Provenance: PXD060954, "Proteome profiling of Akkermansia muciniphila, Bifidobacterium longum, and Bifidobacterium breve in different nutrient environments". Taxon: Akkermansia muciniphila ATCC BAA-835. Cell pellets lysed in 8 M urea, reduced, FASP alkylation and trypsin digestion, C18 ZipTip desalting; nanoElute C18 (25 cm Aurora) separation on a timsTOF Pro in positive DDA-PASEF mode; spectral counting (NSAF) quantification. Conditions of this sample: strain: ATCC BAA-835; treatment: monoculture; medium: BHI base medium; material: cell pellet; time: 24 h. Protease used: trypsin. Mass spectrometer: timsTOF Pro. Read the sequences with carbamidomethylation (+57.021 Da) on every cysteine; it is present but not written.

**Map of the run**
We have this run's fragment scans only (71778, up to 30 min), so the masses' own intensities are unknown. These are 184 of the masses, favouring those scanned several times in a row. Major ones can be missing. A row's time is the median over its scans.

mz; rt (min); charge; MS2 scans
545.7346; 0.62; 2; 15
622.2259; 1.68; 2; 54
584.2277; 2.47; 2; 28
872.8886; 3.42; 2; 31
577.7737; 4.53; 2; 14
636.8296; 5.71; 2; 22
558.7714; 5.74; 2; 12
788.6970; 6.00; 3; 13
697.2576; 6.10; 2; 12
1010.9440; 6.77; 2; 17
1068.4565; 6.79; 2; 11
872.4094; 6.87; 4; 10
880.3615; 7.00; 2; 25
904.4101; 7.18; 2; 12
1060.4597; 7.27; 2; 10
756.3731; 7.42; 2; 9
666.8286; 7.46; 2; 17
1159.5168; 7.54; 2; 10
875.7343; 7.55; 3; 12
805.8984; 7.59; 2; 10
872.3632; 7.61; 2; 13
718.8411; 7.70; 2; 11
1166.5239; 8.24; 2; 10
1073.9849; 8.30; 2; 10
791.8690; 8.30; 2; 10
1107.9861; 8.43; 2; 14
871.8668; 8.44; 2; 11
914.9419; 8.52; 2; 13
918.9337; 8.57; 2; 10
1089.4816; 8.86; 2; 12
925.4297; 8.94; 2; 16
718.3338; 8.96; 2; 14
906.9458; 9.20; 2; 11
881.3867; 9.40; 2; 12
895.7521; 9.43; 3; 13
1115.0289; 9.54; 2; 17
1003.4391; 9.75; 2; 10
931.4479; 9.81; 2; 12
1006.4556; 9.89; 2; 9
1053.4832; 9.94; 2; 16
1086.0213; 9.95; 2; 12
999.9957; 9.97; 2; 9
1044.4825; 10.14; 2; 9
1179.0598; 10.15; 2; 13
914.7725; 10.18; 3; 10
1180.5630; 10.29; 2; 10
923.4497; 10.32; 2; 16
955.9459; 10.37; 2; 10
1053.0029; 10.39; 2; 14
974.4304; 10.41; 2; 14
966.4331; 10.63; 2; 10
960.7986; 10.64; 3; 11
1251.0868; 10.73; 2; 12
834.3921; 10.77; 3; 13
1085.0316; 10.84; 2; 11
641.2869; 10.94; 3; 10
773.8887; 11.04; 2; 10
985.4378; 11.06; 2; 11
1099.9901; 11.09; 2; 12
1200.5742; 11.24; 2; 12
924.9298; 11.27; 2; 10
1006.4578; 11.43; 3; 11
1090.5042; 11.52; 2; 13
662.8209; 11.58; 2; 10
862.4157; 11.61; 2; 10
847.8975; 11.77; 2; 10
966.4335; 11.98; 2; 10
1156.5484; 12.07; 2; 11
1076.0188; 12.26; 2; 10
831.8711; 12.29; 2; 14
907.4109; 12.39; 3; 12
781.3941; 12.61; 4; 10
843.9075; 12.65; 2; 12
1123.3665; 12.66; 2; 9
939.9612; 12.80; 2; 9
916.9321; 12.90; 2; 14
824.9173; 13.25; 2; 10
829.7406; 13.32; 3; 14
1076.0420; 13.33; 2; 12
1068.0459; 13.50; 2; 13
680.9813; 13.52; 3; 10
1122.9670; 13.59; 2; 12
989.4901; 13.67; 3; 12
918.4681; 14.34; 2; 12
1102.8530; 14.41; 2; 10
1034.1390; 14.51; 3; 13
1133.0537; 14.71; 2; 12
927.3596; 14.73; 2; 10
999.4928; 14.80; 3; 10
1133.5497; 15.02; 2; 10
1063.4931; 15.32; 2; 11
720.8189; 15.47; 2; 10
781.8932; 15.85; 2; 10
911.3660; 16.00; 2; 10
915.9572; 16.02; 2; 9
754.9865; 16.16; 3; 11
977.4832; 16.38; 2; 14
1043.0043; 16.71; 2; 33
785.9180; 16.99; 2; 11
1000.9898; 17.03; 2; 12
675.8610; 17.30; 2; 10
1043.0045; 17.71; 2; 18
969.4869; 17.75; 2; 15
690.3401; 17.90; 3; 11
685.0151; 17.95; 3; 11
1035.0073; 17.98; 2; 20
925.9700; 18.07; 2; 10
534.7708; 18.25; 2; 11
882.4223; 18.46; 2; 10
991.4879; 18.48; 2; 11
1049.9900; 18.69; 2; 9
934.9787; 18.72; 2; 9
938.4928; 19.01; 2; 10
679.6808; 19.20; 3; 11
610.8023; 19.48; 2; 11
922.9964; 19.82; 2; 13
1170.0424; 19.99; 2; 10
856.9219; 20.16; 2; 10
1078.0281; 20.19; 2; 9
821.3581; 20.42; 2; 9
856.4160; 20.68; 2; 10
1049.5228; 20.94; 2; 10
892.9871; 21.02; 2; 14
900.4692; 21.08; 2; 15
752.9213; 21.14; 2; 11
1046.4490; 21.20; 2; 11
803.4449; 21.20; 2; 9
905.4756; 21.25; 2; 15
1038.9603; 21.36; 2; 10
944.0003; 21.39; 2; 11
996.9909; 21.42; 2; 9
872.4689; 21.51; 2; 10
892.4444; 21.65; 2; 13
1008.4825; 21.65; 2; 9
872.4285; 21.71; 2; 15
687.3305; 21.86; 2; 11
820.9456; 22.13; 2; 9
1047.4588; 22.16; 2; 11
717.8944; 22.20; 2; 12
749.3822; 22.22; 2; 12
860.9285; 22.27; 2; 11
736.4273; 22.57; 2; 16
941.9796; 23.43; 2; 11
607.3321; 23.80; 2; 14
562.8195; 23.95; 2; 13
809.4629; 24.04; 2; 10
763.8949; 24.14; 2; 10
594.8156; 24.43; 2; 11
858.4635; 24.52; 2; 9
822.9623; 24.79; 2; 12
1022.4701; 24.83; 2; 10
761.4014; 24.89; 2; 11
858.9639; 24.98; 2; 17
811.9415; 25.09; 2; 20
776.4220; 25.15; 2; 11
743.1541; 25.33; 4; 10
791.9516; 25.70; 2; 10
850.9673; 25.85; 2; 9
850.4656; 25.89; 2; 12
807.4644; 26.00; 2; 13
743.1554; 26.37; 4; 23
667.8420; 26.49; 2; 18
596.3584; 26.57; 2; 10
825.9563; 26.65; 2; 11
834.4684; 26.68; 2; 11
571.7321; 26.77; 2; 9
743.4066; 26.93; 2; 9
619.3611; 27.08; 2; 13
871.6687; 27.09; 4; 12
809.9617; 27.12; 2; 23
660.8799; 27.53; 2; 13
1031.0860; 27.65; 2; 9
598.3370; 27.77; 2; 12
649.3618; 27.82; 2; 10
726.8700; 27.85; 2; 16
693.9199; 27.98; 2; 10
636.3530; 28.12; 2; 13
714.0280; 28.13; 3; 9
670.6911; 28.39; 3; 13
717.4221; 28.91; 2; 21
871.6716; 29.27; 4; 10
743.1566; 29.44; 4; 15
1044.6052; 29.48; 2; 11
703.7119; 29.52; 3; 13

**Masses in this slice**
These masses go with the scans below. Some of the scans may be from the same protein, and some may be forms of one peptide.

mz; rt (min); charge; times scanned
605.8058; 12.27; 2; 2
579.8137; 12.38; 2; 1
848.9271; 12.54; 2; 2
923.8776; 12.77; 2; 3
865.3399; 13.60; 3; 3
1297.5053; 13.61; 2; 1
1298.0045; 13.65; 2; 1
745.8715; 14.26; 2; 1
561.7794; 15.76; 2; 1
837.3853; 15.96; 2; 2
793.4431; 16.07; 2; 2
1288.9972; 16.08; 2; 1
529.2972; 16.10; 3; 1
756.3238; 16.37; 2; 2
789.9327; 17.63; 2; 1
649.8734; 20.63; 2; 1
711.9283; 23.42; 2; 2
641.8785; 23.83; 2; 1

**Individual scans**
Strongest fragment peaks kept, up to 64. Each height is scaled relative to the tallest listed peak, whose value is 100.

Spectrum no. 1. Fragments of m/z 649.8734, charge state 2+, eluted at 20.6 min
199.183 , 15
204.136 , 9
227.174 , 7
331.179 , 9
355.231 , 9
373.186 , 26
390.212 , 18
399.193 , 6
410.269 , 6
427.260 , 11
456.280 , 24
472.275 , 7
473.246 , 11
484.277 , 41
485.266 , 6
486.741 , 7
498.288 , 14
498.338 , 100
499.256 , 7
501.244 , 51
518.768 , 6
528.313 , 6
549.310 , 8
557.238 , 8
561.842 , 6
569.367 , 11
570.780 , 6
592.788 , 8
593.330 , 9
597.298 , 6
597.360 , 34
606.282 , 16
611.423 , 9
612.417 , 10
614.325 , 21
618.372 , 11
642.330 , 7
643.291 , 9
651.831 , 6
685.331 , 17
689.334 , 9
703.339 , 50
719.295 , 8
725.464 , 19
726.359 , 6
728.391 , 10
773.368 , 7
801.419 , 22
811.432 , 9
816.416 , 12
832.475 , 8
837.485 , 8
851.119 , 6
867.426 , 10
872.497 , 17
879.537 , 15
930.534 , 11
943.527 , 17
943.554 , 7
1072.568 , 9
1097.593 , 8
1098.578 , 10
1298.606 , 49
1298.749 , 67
Putative IDs: {"LLEAM(+15.99)NIPILR": 0.90}
Source protein: DNA polymerase I (polA, B2UNN5)
Labelled peaks:
ion	m/z
a2	199.183
b2	227.174
b4	427.260
y8^2	472.275
y4	498.338
y10^2	593.330
y5	611.423
y6	725.464
b7	801.419
y7	872.497
y8-CH4SO	879.537
y8	943.527
y9	1072.568
p	1298.749

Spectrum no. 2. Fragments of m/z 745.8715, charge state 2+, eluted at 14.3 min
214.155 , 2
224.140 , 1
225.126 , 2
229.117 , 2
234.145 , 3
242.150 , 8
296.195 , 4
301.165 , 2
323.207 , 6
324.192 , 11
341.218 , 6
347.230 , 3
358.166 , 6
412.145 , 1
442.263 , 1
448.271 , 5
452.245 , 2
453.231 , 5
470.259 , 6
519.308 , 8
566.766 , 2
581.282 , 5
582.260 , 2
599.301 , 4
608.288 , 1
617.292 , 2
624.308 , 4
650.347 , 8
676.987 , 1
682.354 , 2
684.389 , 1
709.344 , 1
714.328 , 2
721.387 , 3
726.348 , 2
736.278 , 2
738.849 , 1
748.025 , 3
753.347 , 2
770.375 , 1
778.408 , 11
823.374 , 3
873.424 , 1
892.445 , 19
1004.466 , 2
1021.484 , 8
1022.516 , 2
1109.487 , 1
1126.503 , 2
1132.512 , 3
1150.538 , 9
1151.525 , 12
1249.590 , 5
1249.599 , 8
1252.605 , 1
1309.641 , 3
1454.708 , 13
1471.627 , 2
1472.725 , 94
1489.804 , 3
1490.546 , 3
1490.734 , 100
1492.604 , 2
Putative IDs: {"QIVEENGAMATLSK": 0.90}
Source protein: DNA polymerase I (polA, B2UNN5)
Labelled peaks:
ion	m/z
a2	214.155
b2-H2O	224.140
b2-NH3	225.126
y2	234.145
b2	242.150
b3-H2O	323.207
b3-NH3	324.192
b3	341.218
y3	347.230
a4	442.263
y4	448.271
b4-H2O	452.245
b4-NH3	453.231
b4	470.259
y5	519.308
y11-H2O^2	566.766
b5-H2O	581.282
b5	599.301
y6	650.347
y7	721.387
b7-NH3	753.347
b7	770.375
y8	778.408
y9	892.445
y10-NH3	1004.466
y10	1021.484
b11-H2O	1126.503
y11-H2O	1132.512
y11	1150.538
y12	1249.599

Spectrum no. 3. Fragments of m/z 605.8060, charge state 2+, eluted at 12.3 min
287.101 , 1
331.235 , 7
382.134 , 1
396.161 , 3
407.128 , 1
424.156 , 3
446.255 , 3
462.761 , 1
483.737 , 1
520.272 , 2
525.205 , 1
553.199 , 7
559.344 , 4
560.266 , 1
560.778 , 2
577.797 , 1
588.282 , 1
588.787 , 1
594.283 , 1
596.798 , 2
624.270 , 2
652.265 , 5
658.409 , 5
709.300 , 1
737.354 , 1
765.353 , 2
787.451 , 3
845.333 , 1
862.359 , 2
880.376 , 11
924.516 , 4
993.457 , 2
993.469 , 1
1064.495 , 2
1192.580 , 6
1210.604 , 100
Putative IDs: {"GNDHEVIDLAK": 0.99}
Source protein: DNA polymerase I (polA, B2UNN5)
Labelled peaks:
ion	m/z
b3	287.101
y3	331.235
int. DHE	382.134
a4	396.161
b4-NH3	407.128
b4	424.156
y4	446.255
y8^2	462.761
y9^2	520.272
a5	525.205
b5	553.199
y5	559.344
p-H2O^2	596.798
a6	624.270
b6	652.265
y6	658.409
a7	737.354
b7	765.353
y7	787.451
b8-H2O	862.359
b8	880.376
y8	924.516
b9	993.469
b10	1064.495
p	1210.604

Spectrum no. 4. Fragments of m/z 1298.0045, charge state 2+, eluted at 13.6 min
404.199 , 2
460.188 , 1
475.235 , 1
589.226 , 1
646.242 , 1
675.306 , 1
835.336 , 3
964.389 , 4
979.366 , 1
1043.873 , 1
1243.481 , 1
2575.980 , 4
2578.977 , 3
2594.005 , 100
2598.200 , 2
Putative IDs: {"QMEAEGFGNCTNQYECEAACPK as its M+1 isotope": 0.85, "another sequence or form": 0.15}
Source protein: 4Fe-4S ferredoxin iron-sulfur binding domain protein (Amuc_0984, B2UQS8)
Labelled peaks:
ion	m/z
y3	404.199
b4	460.188
y4	475.235
b5	589.226
b6	646.242
y6	675.306
y7	835.336
b9	964.389
p	2594.005

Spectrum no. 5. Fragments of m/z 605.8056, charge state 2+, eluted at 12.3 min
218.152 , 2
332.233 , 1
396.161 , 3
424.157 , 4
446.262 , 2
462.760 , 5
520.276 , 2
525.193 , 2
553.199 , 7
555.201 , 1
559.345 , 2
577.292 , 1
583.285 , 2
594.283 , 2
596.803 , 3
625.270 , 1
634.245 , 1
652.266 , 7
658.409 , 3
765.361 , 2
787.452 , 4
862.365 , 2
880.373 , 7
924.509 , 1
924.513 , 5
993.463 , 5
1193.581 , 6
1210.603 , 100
The same precursor as scan 3 and at about the same time. The peaks in common include scan 3's b9, y4, y5, y6, y7, y8, y8^2 and y9^2.
Putative IDs: {"GNDHEVIDLAK": 0.99}
Source protein: DNA polymerase I (polA, B2UNN5)
Labelled peaks:
ion	m/z
y2	218.152
a4	396.161
b4	424.157
y4	446.262
y8^2	462.760
y9^2	520.276
b5	553.199
y5	559.345
y10^2	577.292
p-H2O^2	596.803
b6-H2O	634.245
b6	652.266
y6	658.409
b7	765.361
y7	787.452
b8-H2O	862.365
b8	880.373
y8	924.513
b9	993.463
p	1210.603

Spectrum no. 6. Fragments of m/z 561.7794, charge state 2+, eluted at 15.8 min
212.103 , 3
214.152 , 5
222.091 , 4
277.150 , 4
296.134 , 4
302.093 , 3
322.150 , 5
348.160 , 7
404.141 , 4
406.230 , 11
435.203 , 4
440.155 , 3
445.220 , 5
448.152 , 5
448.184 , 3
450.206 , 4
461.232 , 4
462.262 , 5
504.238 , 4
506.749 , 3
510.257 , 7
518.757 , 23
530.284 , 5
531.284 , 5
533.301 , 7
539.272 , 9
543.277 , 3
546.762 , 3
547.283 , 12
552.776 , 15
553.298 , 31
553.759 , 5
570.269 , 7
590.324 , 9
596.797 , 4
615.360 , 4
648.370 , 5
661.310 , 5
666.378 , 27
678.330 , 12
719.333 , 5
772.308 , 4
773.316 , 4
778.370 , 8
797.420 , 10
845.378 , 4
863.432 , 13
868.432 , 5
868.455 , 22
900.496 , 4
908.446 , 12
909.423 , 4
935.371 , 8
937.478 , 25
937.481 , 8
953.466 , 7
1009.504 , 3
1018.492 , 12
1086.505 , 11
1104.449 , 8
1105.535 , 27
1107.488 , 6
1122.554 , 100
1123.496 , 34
Putative IDs: {"NAS(-18.01)AMLFTSAK": 0.90}
Source protein: 4Fe-4S ferredoxin iron-sulfur binding domain protein (Amuc_0984, B2UQS8)
Labelled peaks:
ion	m/z
int. AS(-18.01)A	212.103
y5^2	277.150
y4	406.230
b5-NH3	440.155
p-H2O^2	552.776
y5	553.298
b6	570.269
y6-H2O	648.370
y6	666.378
y7	797.420
y8	868.455
y9	937.481
p	1122.554

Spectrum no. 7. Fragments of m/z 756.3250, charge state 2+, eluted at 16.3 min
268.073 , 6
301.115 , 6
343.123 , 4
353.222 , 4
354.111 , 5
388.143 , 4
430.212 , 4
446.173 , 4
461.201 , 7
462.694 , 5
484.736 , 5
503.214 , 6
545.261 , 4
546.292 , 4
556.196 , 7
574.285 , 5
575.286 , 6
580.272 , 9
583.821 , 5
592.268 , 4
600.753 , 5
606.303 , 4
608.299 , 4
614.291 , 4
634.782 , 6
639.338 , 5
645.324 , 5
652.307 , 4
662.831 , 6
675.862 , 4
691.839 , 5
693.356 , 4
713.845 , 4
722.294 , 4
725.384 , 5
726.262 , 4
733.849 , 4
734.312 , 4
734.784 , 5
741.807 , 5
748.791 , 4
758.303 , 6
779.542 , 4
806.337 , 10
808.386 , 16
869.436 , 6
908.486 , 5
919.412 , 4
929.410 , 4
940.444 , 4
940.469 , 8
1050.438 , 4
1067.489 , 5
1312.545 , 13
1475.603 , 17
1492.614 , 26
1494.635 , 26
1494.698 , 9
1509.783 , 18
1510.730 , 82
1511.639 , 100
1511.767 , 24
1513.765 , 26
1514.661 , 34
Putative IDs: {"QN(+0.98)GSGQMDLFEER": 0.85, "another sequence or form": 0.15}
Source protein: DNA polymerase I (polA, B2UNN5)
Labelled peaks:
ion	m/z
b3	301.115
b4	388.143
b6-NH3	556.196
y4	580.272
y11^2	634.782
y5	693.356
y6	808.386
y8-NH3	1050.438
y8	1067.489
p	1511.639

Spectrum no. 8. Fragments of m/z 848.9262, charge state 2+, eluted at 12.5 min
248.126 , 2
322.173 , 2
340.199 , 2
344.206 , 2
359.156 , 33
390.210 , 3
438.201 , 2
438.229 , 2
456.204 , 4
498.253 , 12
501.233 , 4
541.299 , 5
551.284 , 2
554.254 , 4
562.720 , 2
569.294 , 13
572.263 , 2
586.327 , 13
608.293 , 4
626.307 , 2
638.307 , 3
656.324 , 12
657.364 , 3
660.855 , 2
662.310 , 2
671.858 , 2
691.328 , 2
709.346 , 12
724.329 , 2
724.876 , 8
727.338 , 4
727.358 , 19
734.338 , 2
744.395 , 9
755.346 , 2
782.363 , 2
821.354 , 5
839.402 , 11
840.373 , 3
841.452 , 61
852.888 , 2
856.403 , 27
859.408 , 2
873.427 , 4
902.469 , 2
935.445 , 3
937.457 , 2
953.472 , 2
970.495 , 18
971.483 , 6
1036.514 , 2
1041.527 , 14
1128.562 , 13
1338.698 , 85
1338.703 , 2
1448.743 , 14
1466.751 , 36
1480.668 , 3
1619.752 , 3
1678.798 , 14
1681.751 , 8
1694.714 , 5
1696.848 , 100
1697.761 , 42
Putative IDs: {"TEQPLSAEPSAPVSGAR": 0.99}
Source protein: DNA polymerase I (polA, B2UNN5)
Labelled peaks:
ion	m/z
b3	359.156
y4	390.210
b4-H2O	438.201
b4	456.204
int. PLSAE	498.253
a5	541.299
b5-H2O	551.284
b5	569.294
y6	586.327
b6-H2O	638.307
b6	656.324
y7	657.364
y14-H2O^2	660.855
b7-H2O	709.346
y15-H2O^2	724.876
b7	727.358
y8	744.395
y9	841.452
b8	856.403
b9-H2O	935.445
b9	953.472
y10	970.495
y11	1041.527
y12	1128.562
y14	1338.703
y15-H2O	1448.743
y15	1466.751
p	1696.848

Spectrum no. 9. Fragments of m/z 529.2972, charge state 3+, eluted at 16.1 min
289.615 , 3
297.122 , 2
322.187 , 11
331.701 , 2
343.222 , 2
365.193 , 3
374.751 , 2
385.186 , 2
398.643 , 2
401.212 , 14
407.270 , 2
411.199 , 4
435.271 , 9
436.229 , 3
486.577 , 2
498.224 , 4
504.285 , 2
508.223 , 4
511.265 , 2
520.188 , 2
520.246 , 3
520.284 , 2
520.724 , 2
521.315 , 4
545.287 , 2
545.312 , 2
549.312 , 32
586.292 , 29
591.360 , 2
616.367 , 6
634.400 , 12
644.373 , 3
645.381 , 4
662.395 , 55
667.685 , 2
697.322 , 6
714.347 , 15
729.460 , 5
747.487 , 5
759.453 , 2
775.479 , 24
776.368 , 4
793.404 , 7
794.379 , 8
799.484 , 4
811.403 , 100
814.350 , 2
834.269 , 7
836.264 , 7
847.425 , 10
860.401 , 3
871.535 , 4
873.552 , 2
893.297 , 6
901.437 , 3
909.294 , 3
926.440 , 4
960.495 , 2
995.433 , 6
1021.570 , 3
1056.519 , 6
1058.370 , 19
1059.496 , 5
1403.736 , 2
Putative IDs: {"IAHLNLLPQGQPER": 0.99}
Source protein: 4Fe-4S ferredoxin iron-sulfur binding domain protein (Amuc_0984, B2UQS8)
Labelled peaks:
ion	m/z
b3	322.187
b6^2	331.701
int. HLN	365.193
y3	401.212
int. PQGQ	411.199
b4	435.271
int. AHLN	436.229
y4-H2O	511.265
a5	521.315
b5	549.312
y5	586.292
a6	634.400
b6	662.395
y6-NH3	697.322
y6	714.347
a7	747.487
b7	775.479
y7-NH3	794.379
y7	811.403

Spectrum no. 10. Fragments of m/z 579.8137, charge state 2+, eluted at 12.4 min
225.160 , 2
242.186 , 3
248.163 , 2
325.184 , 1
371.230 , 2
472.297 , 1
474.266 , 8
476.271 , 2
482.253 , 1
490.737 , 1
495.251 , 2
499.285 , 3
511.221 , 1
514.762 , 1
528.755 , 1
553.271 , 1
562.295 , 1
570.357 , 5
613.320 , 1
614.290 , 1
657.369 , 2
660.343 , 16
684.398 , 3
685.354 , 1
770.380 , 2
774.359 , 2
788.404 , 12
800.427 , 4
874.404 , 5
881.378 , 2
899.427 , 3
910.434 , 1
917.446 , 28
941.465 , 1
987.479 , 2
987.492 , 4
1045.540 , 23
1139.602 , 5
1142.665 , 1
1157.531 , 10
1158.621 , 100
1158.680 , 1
Putative IDs: {"LKEQWGIER": 0.99}
Source protein: DNA polymerase I (polA, B2UNN5)
Labelled peaks:
ion	m/z
b2-NH3	225.160
b2	242.186
b3	371.230
y4	474.266
b4-NH3	482.253
b4	499.285
y8-NH3^2	514.762
a5	657.369
y5	660.343
b5	685.354
y6-H2O	770.380
y6	788.404
y7-H2O	899.427
y7	917.446
y8	1045.540
p	1158.621

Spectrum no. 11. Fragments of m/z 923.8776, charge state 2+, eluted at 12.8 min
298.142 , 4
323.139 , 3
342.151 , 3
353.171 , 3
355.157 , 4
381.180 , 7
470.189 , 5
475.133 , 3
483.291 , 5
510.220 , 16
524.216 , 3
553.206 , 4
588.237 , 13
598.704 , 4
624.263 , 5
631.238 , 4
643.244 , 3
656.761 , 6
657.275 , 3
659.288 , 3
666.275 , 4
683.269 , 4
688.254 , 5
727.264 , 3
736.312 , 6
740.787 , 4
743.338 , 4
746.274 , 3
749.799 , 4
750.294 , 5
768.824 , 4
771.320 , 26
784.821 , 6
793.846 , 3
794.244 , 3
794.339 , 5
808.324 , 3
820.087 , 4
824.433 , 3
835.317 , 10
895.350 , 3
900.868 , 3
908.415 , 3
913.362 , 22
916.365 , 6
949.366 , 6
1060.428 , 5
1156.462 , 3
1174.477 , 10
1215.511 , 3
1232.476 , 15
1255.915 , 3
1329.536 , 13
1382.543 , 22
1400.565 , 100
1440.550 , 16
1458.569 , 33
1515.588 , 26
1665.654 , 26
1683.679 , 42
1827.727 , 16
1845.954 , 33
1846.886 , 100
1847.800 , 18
Putative IDs: not identified

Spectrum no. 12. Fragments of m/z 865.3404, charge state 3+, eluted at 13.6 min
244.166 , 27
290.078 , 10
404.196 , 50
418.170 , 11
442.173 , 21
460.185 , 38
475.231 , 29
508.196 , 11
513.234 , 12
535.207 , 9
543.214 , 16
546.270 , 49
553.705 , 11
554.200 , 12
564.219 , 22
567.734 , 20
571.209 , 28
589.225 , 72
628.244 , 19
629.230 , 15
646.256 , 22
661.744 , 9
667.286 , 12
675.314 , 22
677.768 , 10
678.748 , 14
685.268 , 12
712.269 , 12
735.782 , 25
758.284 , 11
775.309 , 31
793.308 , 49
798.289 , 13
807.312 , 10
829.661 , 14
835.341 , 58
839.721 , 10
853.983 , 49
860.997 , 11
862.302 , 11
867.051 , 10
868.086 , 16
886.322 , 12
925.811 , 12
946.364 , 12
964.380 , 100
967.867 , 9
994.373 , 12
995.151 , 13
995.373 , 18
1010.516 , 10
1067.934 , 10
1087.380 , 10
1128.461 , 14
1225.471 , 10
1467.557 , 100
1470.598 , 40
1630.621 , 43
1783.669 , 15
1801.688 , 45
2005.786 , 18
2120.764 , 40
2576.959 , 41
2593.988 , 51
Putative IDs: {"QMEAEGFGNCTNQYECEAACPK": 0.99}
Source protein: 4Fe-4S ferredoxin iron-sulfur binding domain protein (Amuc_0984, B2UQS8)
Labelled peaks:
ion	m/z
y2	244.166
int. EC	290.078
y3	404.196
y7^2	418.170
b4-H2O	442.173
b4	460.185
y4	475.231
y5	546.270
y9^2	564.219
b5-H2O	571.209
b5	589.225
b6-H2O	628.244
b6-NH3	629.230
b6	646.256
y6	675.314
y11^2	685.268
b7-H2O	775.309
b7	793.308
y13-NH3^2	807.312
y7	835.341
b9-H2O	946.364
b9	964.380
y17-H2O^2	994.373
b11	1225.471
b13	1467.557
y12	1470.598
b14	1630.621
y15-H2O	1783.669
y15	1801.688
y17	2005.786
p	2593.988

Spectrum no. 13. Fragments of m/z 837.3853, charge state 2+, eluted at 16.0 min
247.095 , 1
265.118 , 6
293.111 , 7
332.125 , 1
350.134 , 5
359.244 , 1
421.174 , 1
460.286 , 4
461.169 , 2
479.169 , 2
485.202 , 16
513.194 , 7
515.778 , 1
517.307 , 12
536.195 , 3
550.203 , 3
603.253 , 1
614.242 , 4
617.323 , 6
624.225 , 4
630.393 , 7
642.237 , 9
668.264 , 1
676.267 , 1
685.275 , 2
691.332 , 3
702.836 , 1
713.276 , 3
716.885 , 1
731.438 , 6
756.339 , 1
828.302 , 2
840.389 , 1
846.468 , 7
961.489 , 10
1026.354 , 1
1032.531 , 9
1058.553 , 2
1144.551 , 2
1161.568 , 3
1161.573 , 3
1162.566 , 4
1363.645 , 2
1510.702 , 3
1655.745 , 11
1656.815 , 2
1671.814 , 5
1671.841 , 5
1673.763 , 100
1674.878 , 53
Putative IDs: {"YEGYEADDTIGTLAR": 0.99}
Source protein: DNA polymerase I (polA, B2UNN5)
Labelled peaks:
ion	m/z
a2	265.118
b2	293.111
b3-H2O	332.125
b3	350.134
y3	359.244
y4	460.286
a4	485.202
b4	513.194
y5	517.307
a5	614.242
b5-H2O	624.225
y6	630.393
b5	642.237
y13^2	691.332
b6	713.276
y7	731.438
b7	828.302
y8	846.468
y9	961.489
b9-H2O	1026.354
y10	1032.531
y11-NH3	1144.551
y11	1161.573
y11 13C	1162.566
y13-H2O	1363.645
y14	1510.702
p	1673.763

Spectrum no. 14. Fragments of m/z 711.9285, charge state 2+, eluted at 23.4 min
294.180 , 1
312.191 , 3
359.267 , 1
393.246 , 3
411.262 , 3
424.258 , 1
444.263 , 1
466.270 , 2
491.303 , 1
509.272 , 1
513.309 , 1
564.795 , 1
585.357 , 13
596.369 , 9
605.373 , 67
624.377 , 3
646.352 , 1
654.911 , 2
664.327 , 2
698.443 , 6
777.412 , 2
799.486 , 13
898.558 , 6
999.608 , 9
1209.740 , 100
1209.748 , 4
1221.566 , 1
Putative IDs: {"NVPLTVTLPELVK": 0.99}
Source protein: DNA polymerase I (polA, B2UNN5)
Labelled peaks:
ion	m/z
int. PLT-H2O	294.180
int. PLT	312.191
y3	359.267
int. VPLT	411.262
b4	424.258
y9-H2O^2	491.303
y5	585.357
y11-H2O^2	596.369
y11^2	605.373
b6	624.377
y12^2	654.911
y6	698.443
y7	799.486
y8	898.558
y9	999.608
y11	1209.748

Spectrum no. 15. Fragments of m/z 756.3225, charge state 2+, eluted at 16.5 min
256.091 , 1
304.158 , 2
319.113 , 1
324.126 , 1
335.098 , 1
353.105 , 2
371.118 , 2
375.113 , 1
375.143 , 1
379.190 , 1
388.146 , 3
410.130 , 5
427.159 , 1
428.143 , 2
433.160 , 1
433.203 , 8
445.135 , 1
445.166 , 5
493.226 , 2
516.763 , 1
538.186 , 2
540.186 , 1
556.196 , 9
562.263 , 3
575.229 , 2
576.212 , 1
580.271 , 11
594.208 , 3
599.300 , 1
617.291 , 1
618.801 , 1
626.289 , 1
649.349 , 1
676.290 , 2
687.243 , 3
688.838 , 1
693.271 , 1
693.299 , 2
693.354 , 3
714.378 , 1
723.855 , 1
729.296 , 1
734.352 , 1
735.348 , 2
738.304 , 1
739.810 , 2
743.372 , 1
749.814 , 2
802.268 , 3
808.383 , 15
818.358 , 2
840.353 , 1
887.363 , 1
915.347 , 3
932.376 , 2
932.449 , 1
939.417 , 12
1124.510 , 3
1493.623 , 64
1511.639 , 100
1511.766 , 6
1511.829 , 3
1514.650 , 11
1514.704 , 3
Same precursor as scan 7 and at about the same time. Shared peaks include that scan's b4, y4, y5 and y6.
Putative IDs: {"QN(+0.98)GSGQMDLFEER": 0.99}
Source protein: DNA polymerase I (polA, B2UNN5)
Labelled peaks:
ion	m/z
y2	304.158
b4-NH3	371.118
b4	388.146
b5-H2O	427.159
b5-NH3	428.143
y3	433.203
b5	445.166
b6-NH3	556.196
y4-H2O	562.263
y4	580.271
b7-NH3	687.243
y5	693.354
b8-NH3	802.268
y6	808.383
b9-NH3	915.347
b9	932.376
y7	939.417
y9	1124.510
p	1511.639

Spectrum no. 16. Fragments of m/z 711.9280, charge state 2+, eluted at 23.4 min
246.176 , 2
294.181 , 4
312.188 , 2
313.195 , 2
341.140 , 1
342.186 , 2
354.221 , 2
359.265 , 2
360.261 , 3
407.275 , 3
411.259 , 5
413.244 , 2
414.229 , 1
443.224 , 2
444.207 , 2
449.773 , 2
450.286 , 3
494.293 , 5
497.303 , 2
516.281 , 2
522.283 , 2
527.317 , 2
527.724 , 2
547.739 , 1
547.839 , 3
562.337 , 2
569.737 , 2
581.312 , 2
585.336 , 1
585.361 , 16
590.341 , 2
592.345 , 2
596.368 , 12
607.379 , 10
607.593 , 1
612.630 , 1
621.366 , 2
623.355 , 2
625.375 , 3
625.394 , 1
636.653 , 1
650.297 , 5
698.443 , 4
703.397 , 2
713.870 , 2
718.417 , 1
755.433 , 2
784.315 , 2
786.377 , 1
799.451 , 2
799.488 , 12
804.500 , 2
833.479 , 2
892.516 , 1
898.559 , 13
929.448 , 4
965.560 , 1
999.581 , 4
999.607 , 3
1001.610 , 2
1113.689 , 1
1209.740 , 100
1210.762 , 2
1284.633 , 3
The same precursor as scan 14 and at about the same time. Recurring here: that scan's y3, y5, y6, y7, y8, y9 and y11.
Putative IDs: {"NVPLTVTLPELVK": 0.99}
Source protein: DNA polymerase I (polA, B2UNN5)
Labelled peaks:
ion	m/z
y3	359.265
int. VPLT	411.259
y10-H2O^2	547.839
y5	585.361
y11-H2O^2	596.368
int. PLTVTL	625.394
y6	698.443
y7	799.488
y8	898.559
y9	999.607
y11	1209.740

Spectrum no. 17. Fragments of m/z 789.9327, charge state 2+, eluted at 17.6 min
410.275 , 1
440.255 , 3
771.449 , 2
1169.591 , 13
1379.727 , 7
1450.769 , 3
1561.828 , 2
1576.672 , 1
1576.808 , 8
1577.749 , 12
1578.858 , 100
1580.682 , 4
Putative IDs: {"KAPLPADDLFAPAPR": 0.90}
Source protein: DNA polymerase I (polA, B2UNN5)
Labelled peaks:
ion	m/z
b4	410.275
y7	771.449
y11	1169.591
y13	1379.727
y14	1450.769
p	1578.858

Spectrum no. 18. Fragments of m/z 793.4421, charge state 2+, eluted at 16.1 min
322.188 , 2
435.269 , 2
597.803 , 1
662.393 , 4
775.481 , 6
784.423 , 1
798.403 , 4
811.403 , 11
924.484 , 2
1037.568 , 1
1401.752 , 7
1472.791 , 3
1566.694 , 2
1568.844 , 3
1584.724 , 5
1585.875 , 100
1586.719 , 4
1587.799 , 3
Same neutral mass as scan 9, in a different charge state and at about the same time. Recurring here: scan 9's b3, b4, b6, b7 and y7.
Putative IDs: {"IAHLNLLPQGQPER": 0.99}
Source protein: 4Fe-4S ferredoxin iron-sulfur binding domain protein (Amuc_0984, B2UQS8)
Labelled peaks:
ion	m/z
b3	322.188
b4	435.269
b6	662.393
b7	775.481
y7	811.403
y8	924.484
y9	1037.568
y12	1401.752
y13	1472.791
p	1585.875

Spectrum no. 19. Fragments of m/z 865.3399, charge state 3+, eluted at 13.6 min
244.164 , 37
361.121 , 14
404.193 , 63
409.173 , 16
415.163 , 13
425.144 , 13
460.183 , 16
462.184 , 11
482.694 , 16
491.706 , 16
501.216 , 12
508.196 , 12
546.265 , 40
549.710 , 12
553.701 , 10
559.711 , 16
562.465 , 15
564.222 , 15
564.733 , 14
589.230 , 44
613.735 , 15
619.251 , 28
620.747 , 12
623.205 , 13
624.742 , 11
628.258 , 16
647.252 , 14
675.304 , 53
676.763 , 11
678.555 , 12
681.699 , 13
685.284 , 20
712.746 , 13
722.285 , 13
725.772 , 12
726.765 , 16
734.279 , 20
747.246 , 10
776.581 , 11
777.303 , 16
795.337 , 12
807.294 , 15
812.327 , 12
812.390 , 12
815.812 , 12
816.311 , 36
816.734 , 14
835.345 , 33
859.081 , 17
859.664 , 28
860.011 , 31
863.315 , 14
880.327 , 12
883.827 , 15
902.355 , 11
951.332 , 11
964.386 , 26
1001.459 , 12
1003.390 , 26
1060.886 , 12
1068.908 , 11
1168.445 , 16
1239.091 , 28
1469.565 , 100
The same precursor as scan 12 and at about the same time. The peaks in common include scan 12's b9, y2, y3, y5, y6, y7, y9^2 and y11^2.
Putative IDs: {"QMEAEGFGNCTNQYECEAACPK": 0.99}
Source protein: 4Fe-4S ferredoxin iron-sulfur binding domain protein (Amuc_0984, B2UQS8)
Labelled peaks:
ion	m/z
y2	244.164
y3	404.193
y7-H2O^2	409.173
b4	460.183
y8^2	482.694
y5	546.265
y9^2	564.222
b5	589.230
y10-H2O^2	619.251
y10^2	628.258
y6	675.304
y11-NH3^2	676.763
y11^2	685.284
y13-NH3^2	807.294
y13^2	815.812
y7	835.345
p-NH3^3	859.664
b9	964.386
y17^2	1003.390

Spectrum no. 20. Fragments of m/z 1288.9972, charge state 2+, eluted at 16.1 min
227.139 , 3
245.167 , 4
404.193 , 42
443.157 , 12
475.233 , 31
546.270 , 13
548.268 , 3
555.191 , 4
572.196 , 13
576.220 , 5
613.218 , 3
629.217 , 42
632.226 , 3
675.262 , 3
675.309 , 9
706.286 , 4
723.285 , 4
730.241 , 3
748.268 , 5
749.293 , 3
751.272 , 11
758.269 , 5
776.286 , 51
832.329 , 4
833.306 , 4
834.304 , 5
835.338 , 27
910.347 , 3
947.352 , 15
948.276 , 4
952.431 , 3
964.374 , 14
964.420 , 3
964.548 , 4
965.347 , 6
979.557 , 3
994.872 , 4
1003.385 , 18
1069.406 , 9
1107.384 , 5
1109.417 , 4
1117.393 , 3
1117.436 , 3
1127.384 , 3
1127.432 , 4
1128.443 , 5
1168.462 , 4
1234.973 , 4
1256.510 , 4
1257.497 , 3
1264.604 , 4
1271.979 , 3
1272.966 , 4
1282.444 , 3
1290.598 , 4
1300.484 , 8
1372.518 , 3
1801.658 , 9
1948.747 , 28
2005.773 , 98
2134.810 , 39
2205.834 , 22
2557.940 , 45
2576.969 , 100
Against scan 19, the neutral mass is about 17.02 Da lighter. Recurring here: scan 19's y3, y5, y6, y7 and y17^2. Shifted by that mass: scan 19's b4 to 443.157, b9 to 947.352.
Putative IDs: {"(-17.03)-QMEAEGFGNCTNQYECEAACPK": 0.90}
Source protein: 4Fe-4S ferredoxin iron-sulfur binding domain protein (Amuc_0984, B2UQS8)
Labelled peaks:
ion	m/z
y2-NH3	227.139
y3	404.193
b4	443.157
y4	475.233
y5	546.270
b5	572.196
b6	629.217
y6	675.309
b7-H2O	758.269
b7	776.286
b8	833.306
y7	835.338
b9	947.352
y8	964.374
y17-NH3^2	994.872
y17^2	1003.385
b10	1107.384
y9-H2O	1109.417
y9	1127.432
y9 13C	1128.443
y15	1801.658
y16	1948.747
y17	2005.773
y18	2134.810
y19	2205.834
p	2576.969

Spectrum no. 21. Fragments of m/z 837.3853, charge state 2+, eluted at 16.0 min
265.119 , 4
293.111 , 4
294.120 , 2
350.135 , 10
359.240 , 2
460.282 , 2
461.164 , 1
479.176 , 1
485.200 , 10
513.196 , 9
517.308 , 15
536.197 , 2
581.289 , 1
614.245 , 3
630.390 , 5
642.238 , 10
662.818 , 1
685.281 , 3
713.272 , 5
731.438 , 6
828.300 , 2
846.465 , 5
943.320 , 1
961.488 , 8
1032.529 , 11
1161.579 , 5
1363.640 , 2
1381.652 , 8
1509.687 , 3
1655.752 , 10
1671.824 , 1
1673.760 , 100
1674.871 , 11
Same precursor as scan 13 and at about the same time. The peaks in common include scan 13's y4, y5, y6, y7, y8, y9, y10 and y11.
Putative IDs: {"YEGYEADDTIGTLAR": 0.99}
Source protein: DNA polymerase I (polA, B2UNN5)
Labelled peaks:
ion	m/z
a2	265.119
b2	293.111
b3	350.135
y3	359.240
y4	460.282
int. EGYE	479.176
a4	485.200
b4	513.196
y5	517.308
y11^2	581.289
a5	614.245
y6	630.390
b5	642.238
y12^2	662.818
a6	685.281
b6	713.272
y7	731.438
b7	828.300
y8	846.465
b8	943.320
y9	961.488
y10	1032.529
y11	1161.579
y13-H2O	1363.640
y13	1381.652
p	1673.760

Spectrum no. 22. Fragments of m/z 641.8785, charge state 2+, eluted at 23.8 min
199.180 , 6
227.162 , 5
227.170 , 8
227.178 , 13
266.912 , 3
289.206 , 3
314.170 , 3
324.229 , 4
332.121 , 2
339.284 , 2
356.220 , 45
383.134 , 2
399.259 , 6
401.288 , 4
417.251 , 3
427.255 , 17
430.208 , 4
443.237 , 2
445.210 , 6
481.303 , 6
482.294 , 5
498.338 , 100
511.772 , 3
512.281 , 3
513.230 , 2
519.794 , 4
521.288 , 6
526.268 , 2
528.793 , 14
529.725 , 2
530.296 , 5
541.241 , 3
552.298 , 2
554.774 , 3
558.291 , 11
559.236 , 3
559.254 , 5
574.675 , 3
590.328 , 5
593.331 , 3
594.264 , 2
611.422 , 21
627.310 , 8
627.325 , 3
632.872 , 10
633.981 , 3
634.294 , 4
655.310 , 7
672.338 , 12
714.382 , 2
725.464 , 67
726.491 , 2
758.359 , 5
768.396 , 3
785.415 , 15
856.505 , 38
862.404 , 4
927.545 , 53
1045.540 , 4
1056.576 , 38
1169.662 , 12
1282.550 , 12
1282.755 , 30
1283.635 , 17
Against scan 1, the neutral mass is about 15.99 Da lighter. Shared peaks include scan 1's b2, b4, y4, y5 and y6. Shifted by that mass: that scan's b7 to 785.415, y7 to 856.505, y8 to 927.545, y9 to 1056.576.
Putative IDs: {"LLEAMNIPILR": 0.99}
Source protein: DNA polymerase I (polA, B2UNN5)
Labelled peaks:
ion	m/z
a2	199.180
b2	227.178
int. LEA	314.170
int. IPI	324.229
b3	356.220
a4	399.259
y3	401.288
b4	427.255
int. AMNI	430.208
int. LEAM	445.210
y4	498.338
y9-H2O^2	519.794
y9^2	528.793
a5	530.296
b5	558.291
y5	611.422
p-H2O^2	632.872
b6-NH3	655.310
b6	672.338
y6	725.464
b7-NH3	768.396
b7	785.415
y7	856.505
y8	927.545
y9	1056.576
y10	1169.662
p	1282.755

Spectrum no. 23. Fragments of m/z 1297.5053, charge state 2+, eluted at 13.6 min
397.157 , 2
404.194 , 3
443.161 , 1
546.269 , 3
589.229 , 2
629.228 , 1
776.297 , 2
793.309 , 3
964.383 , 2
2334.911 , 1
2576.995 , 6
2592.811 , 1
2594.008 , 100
The same neutral mass as scan 19, in a different charge state and at about the same time. The peaks in common include scan 19's b5, b9, y3 and y5.
Putative IDs: {"QMEAEGFGNCTNQYECEAACPK": 0.90}
Source protein: 4Fe-4S ferredoxin iron-sulfur binding domain protein (Amuc_0984, B2UQS8)
Labelled peaks:
ion	m/z
y3	404.194
b4-NH3	443.161
y5	546.269
b5	589.229
b6-NH3	629.228
b7-NH3	776.297
b7	793.309
b9	964.383
y20	2334.911
p	2594.008

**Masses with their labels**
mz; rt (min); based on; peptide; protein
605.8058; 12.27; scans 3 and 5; GNDHEVIDLAK; polA
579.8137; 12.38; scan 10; LKEQWGIER; polA
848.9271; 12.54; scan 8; TEQPLSAEPSAPVSGAR; polA
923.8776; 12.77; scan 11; unassigned; -
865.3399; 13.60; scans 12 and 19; QMEAEGFGNCTNQYECEAACPK; 4Fe-4S ferredoxin iron-sulfur binding domain protein (B2UQS8)
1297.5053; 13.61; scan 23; QMEAEGFGNCTNQYECEAACPK; 4Fe-4S ferredoxin iron-sulfur binding domain protein (B2UQS8)
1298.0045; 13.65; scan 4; QMEAEGFGNCTNQYECEAACPK as its M+1 isotope; 4Fe-4S ferredoxin iron-sulfur binding domain protein (B2UQS8)
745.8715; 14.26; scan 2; QIVEENGAMATLSK; polA
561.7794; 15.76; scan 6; NAS(-18.01)AMLFTSAK; 4Fe-4S ferredoxin iron-sulfur binding domain protein (B2UQS8)
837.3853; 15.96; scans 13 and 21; YEGYEADDTIGTLAR; polA
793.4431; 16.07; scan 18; IAHLNLLPQGQPER; 4Fe-4S ferredoxin iron-sulfur binding domain protein (B2UQS8)
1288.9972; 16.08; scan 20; (-17.03)-QMEAEGFGNCTNQYECEAACPK; 4Fe-4S ferredoxin iron-sulfur binding domain protein (B2UQS8)
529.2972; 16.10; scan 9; IAHLNLLPQGQPER; 4Fe-4S ferredoxin iron-sulfur binding domain protein (B2UQS8)
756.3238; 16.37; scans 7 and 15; QN(+0.98)GSGQMDLFEER; polA
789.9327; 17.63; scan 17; KAPLPADDLFAPAPR; polA
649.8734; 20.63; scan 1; LLEAM(+15.99)NIPILR; polA
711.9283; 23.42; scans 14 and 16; NVPLTVTLPELVK; polA
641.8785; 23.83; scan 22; LLEAMNIPILR; polA

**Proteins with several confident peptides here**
- Scans 1, 2, 3, 5, 7, 8, 10, 13, 14, 15, 16, 17, 21 and 22: 9 peptides of DNA polymerase I (polA, B2UNN5). These scans cover residues 100-125, 161-180, 235-248, 256-268 and 302-346 of its 945 residues.
- Scans 4, 6, 9, 12, 18, 19, 20 and 23: 3 peptides of 4Fe-4S ferredoxin iron-sulfur binding domain protein (Amuc_0984, B2UQS8). These scans cover residues 175-199 and 209-230 of its 255 residues.